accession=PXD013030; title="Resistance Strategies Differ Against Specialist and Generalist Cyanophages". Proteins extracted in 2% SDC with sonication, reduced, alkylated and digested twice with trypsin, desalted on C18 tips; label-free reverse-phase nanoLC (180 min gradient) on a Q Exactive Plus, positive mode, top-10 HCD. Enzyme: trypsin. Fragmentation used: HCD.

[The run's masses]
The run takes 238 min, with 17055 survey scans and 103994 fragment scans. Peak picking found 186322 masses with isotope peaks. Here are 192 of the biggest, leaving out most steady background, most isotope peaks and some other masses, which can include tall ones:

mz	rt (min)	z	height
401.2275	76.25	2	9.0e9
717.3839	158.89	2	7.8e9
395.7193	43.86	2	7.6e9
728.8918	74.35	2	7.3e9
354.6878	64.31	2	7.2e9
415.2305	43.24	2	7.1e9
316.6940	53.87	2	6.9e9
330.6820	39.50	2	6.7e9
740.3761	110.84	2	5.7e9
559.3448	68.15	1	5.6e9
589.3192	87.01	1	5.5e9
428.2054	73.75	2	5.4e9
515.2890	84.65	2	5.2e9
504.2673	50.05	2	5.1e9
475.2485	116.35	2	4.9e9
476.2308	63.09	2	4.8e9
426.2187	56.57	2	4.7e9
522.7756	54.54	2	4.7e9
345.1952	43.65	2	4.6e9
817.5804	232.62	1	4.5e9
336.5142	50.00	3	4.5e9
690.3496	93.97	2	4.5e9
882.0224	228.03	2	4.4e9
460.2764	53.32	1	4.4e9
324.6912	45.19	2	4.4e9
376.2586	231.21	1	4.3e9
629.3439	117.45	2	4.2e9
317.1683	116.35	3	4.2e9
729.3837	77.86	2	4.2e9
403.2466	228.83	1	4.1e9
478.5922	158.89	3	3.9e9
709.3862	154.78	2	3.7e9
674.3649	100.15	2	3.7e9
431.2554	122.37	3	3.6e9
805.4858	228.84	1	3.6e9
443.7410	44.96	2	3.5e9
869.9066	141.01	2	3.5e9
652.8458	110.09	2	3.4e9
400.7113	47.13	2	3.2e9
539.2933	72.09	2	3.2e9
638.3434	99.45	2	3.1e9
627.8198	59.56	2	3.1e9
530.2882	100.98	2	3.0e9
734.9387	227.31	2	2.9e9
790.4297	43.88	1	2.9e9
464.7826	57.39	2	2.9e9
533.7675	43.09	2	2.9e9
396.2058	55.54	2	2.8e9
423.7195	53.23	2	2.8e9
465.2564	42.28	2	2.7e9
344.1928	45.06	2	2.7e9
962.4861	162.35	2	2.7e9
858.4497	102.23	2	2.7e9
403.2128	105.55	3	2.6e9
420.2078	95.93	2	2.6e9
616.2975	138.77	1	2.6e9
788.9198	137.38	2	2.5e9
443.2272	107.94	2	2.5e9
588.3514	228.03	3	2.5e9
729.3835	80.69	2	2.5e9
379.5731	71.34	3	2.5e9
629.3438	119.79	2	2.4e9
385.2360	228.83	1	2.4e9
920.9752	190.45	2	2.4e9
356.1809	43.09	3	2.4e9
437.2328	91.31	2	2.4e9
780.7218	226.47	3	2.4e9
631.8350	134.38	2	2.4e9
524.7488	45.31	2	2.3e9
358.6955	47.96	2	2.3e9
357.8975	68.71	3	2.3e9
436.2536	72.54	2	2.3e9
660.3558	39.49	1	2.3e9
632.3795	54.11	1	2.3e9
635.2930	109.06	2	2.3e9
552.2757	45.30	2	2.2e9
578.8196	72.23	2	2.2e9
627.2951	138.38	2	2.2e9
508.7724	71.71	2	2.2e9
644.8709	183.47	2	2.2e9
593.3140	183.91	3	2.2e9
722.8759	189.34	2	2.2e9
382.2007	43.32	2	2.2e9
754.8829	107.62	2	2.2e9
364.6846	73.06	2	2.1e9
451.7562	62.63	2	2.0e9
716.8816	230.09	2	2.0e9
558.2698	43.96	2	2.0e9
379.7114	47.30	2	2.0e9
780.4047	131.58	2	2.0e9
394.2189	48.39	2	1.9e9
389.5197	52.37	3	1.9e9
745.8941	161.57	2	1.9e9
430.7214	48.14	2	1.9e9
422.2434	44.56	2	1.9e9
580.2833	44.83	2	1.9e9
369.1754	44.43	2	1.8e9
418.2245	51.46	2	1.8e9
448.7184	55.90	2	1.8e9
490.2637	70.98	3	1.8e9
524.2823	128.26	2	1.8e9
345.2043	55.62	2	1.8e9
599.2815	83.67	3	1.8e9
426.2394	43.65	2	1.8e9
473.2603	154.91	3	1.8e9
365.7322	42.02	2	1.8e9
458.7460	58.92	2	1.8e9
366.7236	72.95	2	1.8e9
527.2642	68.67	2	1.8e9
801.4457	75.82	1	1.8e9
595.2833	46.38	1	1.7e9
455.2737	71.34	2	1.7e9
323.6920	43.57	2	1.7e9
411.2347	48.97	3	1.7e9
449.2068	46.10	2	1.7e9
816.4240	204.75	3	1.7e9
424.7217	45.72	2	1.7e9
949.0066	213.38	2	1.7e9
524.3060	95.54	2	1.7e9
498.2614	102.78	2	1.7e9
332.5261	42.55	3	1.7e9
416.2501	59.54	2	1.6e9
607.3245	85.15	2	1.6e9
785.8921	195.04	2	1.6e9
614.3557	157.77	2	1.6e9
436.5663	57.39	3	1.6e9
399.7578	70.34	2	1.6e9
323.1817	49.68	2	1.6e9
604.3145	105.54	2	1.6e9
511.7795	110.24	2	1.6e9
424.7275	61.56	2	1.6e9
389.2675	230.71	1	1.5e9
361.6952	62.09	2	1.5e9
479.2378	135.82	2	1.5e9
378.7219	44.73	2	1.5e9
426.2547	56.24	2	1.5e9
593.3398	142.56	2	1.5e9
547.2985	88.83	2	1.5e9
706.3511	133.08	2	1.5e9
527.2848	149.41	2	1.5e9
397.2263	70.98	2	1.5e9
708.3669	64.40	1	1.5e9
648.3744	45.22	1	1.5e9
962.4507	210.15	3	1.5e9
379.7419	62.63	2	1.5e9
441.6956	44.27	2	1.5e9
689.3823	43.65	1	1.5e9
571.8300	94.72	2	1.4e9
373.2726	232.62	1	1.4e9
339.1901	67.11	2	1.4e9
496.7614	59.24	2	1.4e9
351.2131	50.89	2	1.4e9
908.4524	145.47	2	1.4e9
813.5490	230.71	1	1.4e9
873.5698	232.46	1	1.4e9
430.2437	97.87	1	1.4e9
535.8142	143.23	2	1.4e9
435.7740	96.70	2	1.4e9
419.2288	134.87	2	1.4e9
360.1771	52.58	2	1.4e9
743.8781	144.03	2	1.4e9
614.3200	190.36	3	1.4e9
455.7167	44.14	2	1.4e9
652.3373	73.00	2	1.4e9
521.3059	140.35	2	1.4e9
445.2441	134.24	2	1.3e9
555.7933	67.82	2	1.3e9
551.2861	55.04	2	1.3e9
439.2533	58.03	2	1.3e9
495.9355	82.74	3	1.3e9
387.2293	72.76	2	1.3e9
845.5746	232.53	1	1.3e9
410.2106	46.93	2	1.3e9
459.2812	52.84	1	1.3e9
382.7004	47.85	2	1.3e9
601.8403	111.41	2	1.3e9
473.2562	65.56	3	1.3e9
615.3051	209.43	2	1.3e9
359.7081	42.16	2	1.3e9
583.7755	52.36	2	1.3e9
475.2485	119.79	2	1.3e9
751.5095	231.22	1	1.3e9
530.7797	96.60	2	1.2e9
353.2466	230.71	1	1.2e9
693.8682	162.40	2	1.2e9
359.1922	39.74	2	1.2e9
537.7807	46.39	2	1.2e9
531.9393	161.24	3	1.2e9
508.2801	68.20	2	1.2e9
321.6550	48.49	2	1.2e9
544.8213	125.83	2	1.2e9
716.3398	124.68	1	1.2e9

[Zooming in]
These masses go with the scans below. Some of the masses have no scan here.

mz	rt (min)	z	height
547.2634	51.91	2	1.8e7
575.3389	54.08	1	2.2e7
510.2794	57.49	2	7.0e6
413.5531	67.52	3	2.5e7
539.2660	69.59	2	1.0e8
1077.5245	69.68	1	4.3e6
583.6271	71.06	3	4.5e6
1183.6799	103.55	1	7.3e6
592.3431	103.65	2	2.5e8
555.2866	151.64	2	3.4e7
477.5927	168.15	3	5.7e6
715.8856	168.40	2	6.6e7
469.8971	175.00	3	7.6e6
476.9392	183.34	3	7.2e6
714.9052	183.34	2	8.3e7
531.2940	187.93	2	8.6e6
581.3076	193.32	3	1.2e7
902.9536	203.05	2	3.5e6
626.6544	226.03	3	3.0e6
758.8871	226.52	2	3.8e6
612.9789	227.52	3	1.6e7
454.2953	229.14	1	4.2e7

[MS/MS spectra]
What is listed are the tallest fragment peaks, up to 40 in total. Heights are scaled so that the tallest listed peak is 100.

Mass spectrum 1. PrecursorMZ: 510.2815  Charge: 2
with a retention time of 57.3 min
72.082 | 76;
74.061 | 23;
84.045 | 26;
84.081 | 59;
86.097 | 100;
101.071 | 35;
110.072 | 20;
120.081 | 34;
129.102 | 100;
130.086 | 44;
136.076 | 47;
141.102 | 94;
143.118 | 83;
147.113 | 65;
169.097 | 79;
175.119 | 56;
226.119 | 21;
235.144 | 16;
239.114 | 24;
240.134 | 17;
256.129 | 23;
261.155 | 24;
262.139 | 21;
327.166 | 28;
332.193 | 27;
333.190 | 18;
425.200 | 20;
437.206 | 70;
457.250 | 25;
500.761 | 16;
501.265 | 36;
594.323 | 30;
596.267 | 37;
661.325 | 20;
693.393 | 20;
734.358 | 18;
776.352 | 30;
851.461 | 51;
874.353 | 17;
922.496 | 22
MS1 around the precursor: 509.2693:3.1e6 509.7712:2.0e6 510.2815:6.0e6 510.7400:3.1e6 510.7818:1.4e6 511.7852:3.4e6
Candidates, best first:
- PASAVYVANK, 99%
Peak labels: 129.10 is y1-H2O+, 141.10 is a2+, 169.10 is b2+, 72.08 is immonium V, 147.11 is y1+, 84.08 is immonium K-NH3, 851.46 is y8+, 136.08 is immonium Y, 130.09 is y1-NH3+, 594.32 is y5+, 327.17 is b4+, 332.19 is y3+, 261.16 is y2+, 256.13 is b3+, 922.50 is y9+, 693.39 is y6+

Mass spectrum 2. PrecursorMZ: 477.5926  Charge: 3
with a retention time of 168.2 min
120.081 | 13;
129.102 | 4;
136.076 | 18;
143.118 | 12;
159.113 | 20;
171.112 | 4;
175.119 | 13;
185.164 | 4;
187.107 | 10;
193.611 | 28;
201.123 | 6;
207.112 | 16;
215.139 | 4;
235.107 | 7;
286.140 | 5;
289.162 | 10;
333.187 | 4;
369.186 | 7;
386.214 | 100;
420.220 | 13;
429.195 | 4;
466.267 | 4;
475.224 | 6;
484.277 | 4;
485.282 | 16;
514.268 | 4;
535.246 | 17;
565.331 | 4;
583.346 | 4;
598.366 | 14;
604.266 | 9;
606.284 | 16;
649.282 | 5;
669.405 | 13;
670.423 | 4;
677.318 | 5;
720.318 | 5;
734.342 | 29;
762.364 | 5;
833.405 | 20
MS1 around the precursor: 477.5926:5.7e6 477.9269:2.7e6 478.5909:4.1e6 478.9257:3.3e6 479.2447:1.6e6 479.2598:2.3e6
Candidates, best first:
- AYGIDEIALVPGGR, 99%
Peak labels: 386.21 is y4+, 193.61 is y4++, 833.41 is b8+, 136.08 is immonium Y, 485.28 is y5+, 207.11 is a2+, 598.37 is y6+, 669.41 is y7+, 175.12 is y1+, 143.12 is internal GI-CO, 289.16 is y3+, 369.19 is y4-NH3+, 235.11 is b2+, 649.28 is b6+, 762.36 is b7+, 286.14 is internal GID, 171.11 is internal GI, 429.20 is internal DEIA
Likely also present: SVITTVVGAADSASR (3+), giving 187.11 is b2+, 333.19 is y3+, 420.22 is y4+, 535.25 is y5+, 606.28 is y6+, 677.32 is y7+, 734.34 is y8+

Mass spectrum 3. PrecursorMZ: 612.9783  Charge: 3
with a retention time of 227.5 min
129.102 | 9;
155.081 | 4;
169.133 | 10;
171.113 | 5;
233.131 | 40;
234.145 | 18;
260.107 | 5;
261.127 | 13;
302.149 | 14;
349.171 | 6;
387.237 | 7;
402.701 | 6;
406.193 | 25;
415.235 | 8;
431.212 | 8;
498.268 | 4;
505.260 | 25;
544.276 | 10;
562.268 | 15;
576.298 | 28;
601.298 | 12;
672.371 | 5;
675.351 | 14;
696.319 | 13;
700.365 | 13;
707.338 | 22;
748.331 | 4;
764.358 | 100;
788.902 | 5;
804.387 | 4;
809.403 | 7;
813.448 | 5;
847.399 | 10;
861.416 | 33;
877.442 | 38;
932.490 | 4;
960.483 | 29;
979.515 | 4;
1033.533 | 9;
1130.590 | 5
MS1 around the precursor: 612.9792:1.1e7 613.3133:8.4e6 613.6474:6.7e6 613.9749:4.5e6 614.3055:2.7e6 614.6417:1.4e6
Candidates, best first:
- M[+15.9949]IPGFIEGVIGMAVGDSK, 99%
Peak labels: 764.36 is y8+, 233.13 is a2+, 877.44 is y9+, 861.42 is b8+, 960.48 is b9+, 576.30 is y6+, 406.19 is y4+, 505.26 is y5+, 707.34 is y7+, 234.15 is y2+, 562.27 is b5+, 675.35 is b6+, 302.15 is internal PGF, 261.13 is b2+, 601.30 is internal PGFIEG, 544.28 is internal PGFIE, 1033.53 is y11+, 129.10 is y1-H2O+, 415.24 is internal IPGF, 349.17 is y3+, 788.90 is y16++, 260.11 is internal GMA, 1130.59 is b11+, 171.11 is internal IG, 498.27 is b5-CH4SO+, 804.39 is b7+, 155.08 is internal PG, 932.49 is a9+

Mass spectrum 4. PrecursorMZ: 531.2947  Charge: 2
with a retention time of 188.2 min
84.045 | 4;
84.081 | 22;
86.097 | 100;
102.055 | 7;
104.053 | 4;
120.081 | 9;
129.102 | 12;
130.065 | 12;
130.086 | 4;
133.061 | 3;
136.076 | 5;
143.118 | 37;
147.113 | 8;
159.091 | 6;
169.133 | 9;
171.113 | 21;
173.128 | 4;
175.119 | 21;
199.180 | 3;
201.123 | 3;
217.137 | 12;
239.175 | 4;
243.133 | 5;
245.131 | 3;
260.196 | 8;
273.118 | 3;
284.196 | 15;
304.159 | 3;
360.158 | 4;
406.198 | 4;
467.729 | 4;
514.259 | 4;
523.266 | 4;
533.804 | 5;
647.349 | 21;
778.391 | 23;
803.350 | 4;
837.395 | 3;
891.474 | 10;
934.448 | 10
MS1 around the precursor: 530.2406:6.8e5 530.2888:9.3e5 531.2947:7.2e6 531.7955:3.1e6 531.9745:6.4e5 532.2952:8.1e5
Candidates, best first:
- GLLMDPLFR, 99%
Peak labels: 86.10 is immonium L/I, 143.12 is a2+, 778.39 is y6+, 647.35 is y5+, 175.12 is y1+, 171.11 is b2+, 284.20 is b3+, 217.14 is internal LM-CO, 891.47 is y7+, 120.08 is immonium F, 360.16 is internal LMD, 104.05 is immonium M, 245.13 is internal LM

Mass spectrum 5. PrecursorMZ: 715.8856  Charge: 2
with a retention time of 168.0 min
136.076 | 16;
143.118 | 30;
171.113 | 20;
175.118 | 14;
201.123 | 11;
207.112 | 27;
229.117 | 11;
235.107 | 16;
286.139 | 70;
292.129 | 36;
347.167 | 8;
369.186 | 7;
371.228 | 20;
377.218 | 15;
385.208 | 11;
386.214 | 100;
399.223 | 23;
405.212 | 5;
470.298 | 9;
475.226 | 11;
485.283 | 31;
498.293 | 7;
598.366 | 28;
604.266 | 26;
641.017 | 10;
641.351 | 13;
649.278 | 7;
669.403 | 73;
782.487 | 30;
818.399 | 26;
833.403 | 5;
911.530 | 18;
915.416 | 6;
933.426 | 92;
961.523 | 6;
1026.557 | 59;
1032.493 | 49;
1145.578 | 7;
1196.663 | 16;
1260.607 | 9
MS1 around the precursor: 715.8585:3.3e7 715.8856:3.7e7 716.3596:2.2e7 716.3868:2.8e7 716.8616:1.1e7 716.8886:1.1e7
The same neutral mass as scan 2, in a different charge state and at about the same time. Shared peaks include that scan's b2+, b6+, b8+, y1+, y4+, y5+, y6+ and y7+.
Candidates, best first:
- AYGIDEIALVPGGR, 99%
Peak labels: 386.21 is y4+, 669.40 is y7+, 1026.56 is y10+, 292.13 is b3+, 485.28 is y5+, 782.49 is y8+, 598.37 is y6+, 207.11 is a2+, 911.53 is y9+, 235.11 is b2+, 136.08 is immonium Y, 1196.66 is y12+, 377.22 is a4+, 175.12 is y1+, 229.12 is internal ID, 201.12 is internal ID-CO, 649.28 is b6+, 369.19 is y4-NH3+, 405.21 is b4+, 833.40 is b8+
Likely also present: GLDLVDTIEQGDR (2+), giving 171.11 is b2+, 286.14 is b3+, 347.17 is y3+, 399.22 is b4+, 475.23 is y4+, 498.29 is b5+, 604.27 is y5+, 818.40 is y7+, 933.43 is y8+, 1032.49 is y9+, 1145.58 is y10+, 1260.61 is y11+

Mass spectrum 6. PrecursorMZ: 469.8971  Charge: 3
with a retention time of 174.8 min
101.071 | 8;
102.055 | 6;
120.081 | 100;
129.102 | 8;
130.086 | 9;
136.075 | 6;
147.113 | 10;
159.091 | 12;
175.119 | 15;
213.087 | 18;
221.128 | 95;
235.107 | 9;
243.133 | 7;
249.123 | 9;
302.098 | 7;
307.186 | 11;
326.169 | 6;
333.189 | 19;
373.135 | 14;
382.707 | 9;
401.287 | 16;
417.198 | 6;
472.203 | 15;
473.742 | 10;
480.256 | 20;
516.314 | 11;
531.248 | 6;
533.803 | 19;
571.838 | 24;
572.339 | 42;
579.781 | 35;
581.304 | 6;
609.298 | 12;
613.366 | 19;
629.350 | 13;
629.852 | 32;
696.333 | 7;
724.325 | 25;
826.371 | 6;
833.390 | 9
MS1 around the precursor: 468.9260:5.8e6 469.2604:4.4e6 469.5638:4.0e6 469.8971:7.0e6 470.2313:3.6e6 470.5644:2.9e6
Candidates, best first:
- DGEAVIVDEFTGR, 99%
Peak labels: 120.08 is immonium F, 724.33 is y6+, 480.26 is y4+, 333.19 is y3+, 175.12 is y1+, 472.20 is b5+, 373.14 is b4+, 609.30 is y5+, 302.10 is b3+, 102.06 is immonium E

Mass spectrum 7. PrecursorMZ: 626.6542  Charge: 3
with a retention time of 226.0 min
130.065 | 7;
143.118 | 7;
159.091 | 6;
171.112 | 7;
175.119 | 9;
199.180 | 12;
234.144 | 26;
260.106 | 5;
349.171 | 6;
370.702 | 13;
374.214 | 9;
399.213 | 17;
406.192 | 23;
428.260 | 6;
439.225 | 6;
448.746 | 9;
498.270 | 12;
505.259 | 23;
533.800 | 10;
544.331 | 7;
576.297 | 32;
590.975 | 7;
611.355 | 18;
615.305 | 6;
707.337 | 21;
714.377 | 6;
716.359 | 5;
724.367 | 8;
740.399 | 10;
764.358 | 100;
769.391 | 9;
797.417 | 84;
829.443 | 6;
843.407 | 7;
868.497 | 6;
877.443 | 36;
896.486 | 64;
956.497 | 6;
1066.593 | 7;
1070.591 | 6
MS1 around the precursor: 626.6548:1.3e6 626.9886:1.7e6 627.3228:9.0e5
Against scan 3, the neutral mass is about 41.03 Da heavier. Shared peaks include scan 3's y2+, y3+, y4+, y5+, y6+, y7+, y8+ and y9+.
Candidates, best first:
- [+57.0215]-MIPGFIEGVIGMAVGDSK, 50%
- MIPGFIE[+57.0215]GVIGMAVGDSK, 10%
The fragments leave the site open.
Peak labels under the best match: 764.36 is y8+, 877.44 is y9+, 576.30 is y6+, 234.14 is y2+, 505.26 is y5+, 406.19 is y4+, 707.34 is y7+, 171.11 is internal IG, 143.12 is internal IG-CO, 439.23 is y9++, 349.17 is y3+, 260.11 is internal GMA

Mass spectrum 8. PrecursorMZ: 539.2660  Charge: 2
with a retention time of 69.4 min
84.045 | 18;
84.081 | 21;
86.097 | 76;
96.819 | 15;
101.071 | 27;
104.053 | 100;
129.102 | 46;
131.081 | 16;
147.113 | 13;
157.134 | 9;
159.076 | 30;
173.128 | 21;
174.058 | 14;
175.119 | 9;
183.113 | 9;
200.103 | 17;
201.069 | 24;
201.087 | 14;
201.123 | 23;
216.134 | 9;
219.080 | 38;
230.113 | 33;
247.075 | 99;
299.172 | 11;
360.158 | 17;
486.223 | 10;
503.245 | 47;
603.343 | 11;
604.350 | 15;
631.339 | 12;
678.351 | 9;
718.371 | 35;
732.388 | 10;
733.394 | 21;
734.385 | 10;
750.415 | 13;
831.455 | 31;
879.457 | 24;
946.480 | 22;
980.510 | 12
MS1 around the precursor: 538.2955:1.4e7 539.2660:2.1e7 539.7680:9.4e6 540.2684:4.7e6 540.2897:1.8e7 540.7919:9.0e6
Candidates, best first:
- MDLSKPSTQA, 99%
Peak labels: 104.05 is immonium M, 247.08 is b2+, 86.10 is immonium L/I, 503.25 is y5+, 219.08 is a2+, 718.37 is y7+, 230.11 is internal TQ, 831.46 is y8+, 101.07 is immonium Q, 201.12 is internal LS, 946.48 is y9+, 84.08 is immonium K-NH3, 173.13 is internal LS-CO, 84.05 is immonium Q-NH3, 200.10 is y2-H2O+, 360.16 is b3+, 201.09 is y2-NH3+, 631.34 is y6+, 486.22 is y5-NH3+, 216.13 is internal SK, 183.11 is internal LS-H2O

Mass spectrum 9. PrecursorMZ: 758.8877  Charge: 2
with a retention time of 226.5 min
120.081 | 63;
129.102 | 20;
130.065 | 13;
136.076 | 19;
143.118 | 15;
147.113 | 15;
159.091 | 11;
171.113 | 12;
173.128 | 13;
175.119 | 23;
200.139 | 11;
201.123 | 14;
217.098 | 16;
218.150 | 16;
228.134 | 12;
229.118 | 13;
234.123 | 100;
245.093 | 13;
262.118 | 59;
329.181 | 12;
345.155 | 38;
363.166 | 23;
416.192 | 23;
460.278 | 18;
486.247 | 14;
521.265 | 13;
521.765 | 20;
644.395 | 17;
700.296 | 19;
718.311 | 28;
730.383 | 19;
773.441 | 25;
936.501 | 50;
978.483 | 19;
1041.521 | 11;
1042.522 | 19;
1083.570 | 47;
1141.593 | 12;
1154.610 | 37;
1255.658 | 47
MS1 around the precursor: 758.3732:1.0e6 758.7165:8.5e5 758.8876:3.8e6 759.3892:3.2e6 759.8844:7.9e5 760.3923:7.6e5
Candidates, best first:
- NFTAFYEALLEAK, 99%
Peak labels: 234.12 is a2+, 120.08 is immonium F, 262.12 is b2+, 936.50 is y8+, 1255.66 is y11+, 1083.57 is y9+, 345.16 is b3-H2O+, 1154.61 is y10+, 773.44 is y7+, 416.19 is b4-H2O+, 363.17 is b3+, 129.10 is y1-H2O+, 136.08 is immonium Y, 460.28 is y4+, 644.40 is y6+, 218.15 is y2+, 147.11 is y1+, 201.12 is y2-NH3+, 245.09 is b2-NH3+, 329.18 is y3-H2O+, 200.14 is y2-H2O+

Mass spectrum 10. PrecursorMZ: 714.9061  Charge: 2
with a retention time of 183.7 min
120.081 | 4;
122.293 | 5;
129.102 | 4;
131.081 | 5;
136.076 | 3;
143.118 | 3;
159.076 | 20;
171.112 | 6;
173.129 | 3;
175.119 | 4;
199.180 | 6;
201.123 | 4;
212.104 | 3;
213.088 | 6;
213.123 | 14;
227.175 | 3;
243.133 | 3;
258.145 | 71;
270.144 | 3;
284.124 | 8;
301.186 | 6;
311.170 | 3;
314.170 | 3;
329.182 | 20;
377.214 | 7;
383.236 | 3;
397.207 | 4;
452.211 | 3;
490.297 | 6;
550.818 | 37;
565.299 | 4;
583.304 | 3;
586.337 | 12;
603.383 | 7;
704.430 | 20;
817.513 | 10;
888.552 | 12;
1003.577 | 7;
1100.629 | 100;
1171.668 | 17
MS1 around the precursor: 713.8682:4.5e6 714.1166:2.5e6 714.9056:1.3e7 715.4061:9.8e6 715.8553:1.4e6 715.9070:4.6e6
Candidates, best first:
- SAVAPDALTLLTTR, 99%
Peak labels: 1100.63 is y10+, 258.15 is b3+, 550.82 is y10++, 329.18 is b4+, 704.43 is y6+, 159.08 is b2+, 1171.67 is y11+, 888.55 is y8+, 586.34 is y11++, 817.51 is y7+, 284.12 is internal APD, 1003.58 is y9+, 603.38 is y5+, 377.21 is y3+, 490.30 is y4+, 171.11 is internal AV, 213.09 is internal PD, 199.18 is internal LL-CO, 301.19 is a4+, 131.08 is a2+, 175.12 is y1+, 397.21 is internal PDAL, 227.18 is internal LL, 143.12 is internal AV-CO, 311.17 is b4-H2O+

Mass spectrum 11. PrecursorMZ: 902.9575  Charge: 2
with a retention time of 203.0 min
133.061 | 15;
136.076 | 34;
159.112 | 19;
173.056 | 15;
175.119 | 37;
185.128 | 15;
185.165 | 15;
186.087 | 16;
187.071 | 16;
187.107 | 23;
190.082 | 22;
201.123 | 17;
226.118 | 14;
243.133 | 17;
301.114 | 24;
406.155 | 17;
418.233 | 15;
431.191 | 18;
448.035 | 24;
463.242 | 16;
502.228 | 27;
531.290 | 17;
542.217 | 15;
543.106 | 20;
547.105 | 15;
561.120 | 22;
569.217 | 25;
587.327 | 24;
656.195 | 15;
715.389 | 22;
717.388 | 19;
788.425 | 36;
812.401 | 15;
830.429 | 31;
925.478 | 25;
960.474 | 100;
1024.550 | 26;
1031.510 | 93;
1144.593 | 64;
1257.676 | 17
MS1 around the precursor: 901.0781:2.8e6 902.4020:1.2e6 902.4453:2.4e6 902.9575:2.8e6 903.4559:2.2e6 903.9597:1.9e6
Candidates, best first:
- LVPGFEAPVNLVYSEGN, 85%
Peak labels: 136.08 is immonium Y, 1024.55 is b10+, 569.22 is y5+, 301.11 is y3-H2O+, 190.08 is y2+, 406.16 is y4+, 133.06 is y1+, 185.17 is a2+, 173.06 is y2-NH3+

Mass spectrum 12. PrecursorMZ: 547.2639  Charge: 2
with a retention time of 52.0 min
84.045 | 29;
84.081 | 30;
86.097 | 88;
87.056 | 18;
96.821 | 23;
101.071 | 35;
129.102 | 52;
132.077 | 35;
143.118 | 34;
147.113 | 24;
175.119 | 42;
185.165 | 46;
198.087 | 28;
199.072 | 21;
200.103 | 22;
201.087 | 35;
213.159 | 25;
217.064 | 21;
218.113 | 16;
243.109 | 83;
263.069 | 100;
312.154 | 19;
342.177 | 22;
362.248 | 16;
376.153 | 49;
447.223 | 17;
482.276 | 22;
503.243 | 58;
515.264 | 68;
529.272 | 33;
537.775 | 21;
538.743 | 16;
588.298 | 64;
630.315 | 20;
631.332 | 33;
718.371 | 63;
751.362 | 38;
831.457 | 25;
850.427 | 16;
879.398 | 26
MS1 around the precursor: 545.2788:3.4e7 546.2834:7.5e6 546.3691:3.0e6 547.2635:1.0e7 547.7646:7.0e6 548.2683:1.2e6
Relative to scan 8, this peptide measures about 16.00 Da heavier. The peaks in common include scan 8's y5+, y7+ and y8+. Moved by the same mass: that scan's b2+ to 263.07, b3+ to 376.15.
Candidates, best first:
- M[+15.9949]DLSKPSTQA, 99%
Peak labels: 263.07 is b2+, 86.10 is immonium L/I, 515.26 is prec-CH4SO++, 718.37 is y7+, 503.24 is y5+, 376.15 is b3+, 201.09 is y2-NH3+, 101.07 is immonium Q, 84.08 is immonium K-NH3, 84.05 is immonium Q-NH3, 831.46 is y8+, 200.10 is y2-H2O+, 199.07 is b2-CH4SO+, 312.15 is b3-CH4SO+, 218.11 is y2+, 538.74 is prec-NH3++

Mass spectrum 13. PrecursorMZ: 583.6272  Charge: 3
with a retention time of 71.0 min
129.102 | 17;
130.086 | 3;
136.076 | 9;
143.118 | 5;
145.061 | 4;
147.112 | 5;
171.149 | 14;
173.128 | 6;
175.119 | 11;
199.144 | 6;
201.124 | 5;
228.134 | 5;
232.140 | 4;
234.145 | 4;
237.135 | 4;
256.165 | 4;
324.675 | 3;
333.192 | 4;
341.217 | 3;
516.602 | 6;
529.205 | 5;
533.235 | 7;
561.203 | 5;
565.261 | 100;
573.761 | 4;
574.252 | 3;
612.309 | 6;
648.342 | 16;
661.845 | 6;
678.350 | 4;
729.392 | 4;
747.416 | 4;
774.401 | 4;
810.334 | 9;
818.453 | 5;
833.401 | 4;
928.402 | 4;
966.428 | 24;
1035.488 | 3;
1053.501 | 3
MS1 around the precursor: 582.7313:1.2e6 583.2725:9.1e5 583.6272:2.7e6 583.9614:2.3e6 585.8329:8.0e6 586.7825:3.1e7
Candidates, best first:
- SGGPQVNYQAVGSGSGRK, 90%
Peak labels: 129.10 is y1-H2O+, 648.34 is y7+, 136.08 is immonium Y, 661.85 is y13++, 612.31 is y12++, 516.60 is y15+++, 228.13 is internal AVG, 147.11 is y1+, 818.45 is y9+, 747.42 is y8+, 729.39 is y8-H2O+, 774.40 is y15++, 145.06 is b2+, 130.09 is y1-NH3+, 324.68 is y7++

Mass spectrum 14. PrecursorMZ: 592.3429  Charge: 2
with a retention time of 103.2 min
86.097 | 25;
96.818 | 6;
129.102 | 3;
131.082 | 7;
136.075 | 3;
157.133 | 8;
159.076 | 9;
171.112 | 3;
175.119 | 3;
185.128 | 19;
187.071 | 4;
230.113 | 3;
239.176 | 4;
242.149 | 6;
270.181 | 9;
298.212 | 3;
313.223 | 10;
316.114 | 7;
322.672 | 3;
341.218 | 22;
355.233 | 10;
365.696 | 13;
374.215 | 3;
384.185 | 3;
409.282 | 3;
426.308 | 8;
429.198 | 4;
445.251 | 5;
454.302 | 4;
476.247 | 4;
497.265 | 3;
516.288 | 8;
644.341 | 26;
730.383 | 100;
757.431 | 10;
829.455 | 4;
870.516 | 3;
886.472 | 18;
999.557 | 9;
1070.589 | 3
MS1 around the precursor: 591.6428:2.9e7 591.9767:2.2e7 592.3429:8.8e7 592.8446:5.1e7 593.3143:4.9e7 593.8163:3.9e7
Candidates, best first:
- IALGVPTQSAAR, 99%
Peak labels: 730.38 is y7+, 86.10 is immonium L/I, 341.22 is internal ALGV, 185.13 is b2+, 886.47 is y9+, 365.70 is y7++, 355.23 is b4+, 999.56 is y10+, 270.18 is internal LGV, 159.08 is internal SA, 157.13 is a2+, 426.31 is a5+, 131.08 is internal SA-CO, 242.15 is internal ALG, 829.46 is y8+, 454.30 is b5+, 230.11 is internal TQ, 298.21 is b3+, 1070.59 is y11+, 171.11 is internal LG, 175.12 is y1+

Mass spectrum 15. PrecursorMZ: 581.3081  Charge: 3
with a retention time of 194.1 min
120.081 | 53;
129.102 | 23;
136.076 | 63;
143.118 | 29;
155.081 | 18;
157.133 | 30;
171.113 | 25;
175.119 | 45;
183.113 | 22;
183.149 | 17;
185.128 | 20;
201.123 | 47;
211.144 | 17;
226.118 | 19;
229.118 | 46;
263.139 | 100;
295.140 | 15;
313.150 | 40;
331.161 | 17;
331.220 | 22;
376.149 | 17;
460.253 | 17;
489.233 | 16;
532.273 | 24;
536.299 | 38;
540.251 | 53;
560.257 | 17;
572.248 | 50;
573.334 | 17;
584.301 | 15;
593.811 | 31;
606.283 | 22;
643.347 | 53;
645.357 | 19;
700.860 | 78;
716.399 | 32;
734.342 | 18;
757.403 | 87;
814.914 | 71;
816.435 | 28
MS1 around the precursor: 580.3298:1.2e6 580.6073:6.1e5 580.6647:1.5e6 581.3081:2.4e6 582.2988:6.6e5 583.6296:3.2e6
Candidates, best first:
- LDLDVDAIQAELDRR, 99%
Peak labels: 757.40 is y13++, 700.86 is y12++, 814.91 is y14++, 643.35 is y11++, 201.12 is a2+, 229.12 is b2+, 175.12 is y1+, 536.30 is y9++, 593.81 is y10++, 331.22 is y2+

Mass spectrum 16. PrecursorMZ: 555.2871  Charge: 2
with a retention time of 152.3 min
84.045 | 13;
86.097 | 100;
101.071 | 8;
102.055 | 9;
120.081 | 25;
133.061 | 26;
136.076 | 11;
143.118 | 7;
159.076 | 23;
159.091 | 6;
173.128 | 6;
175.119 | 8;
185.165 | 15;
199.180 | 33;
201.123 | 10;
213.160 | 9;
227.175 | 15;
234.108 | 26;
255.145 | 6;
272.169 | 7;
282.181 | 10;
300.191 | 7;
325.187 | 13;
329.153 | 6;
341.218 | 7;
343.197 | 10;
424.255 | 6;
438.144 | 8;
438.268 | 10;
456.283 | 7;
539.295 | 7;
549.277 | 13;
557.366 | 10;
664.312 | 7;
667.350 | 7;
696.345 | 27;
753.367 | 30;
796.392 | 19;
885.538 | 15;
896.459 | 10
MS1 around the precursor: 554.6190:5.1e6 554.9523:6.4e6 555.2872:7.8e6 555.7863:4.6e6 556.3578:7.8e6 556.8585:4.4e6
Candidates, best first:
- LINYC[+57.0215]LVTGG, 99%
Peak labels: 86.10 is immonium L/I, 199.18 is a2+, 133.06 is y2+, 234.11 is y3+, 227.18 is b2+, 136.08 is immonium Y, 438.14 is internal NYC[+57.0215], 664.31 is b5+, 341.22 is b3+

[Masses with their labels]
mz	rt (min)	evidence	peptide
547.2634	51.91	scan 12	M[+15.9949]DLSKPSTQA
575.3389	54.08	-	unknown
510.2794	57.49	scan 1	PASAVYVANK
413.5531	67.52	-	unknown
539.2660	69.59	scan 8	MDLSKPSTQA
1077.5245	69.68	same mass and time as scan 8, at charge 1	MDLSKPSTQA
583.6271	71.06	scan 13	SGGPQVNYQAVGSGSGRK
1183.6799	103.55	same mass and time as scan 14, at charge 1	IALGVPTQSAAR
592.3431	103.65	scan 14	IALGVPTQSAAR
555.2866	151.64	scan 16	LINYC[+57.0215]LVTGG
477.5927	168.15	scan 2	AYGIDEIALVPGGR
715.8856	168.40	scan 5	AYGIDEIALVPGGR
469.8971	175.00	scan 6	DGEAVIVDEFTGR
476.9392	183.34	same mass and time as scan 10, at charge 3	SAVAPDALTLLTTR
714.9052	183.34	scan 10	SAVAPDALTLLTTR
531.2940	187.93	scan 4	GLLMDPLFR
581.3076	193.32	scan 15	LDLDVDAIQAELDRR
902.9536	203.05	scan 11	LVPGFEAPVNLVYSEGN
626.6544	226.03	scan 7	[+57.0215]-MIPGFIEGVIGMAVGDSK (uncertain)
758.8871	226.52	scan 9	NFTAFYEALLEAK
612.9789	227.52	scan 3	M[+15.9949]IPGFIEGVIGMAVGDSK
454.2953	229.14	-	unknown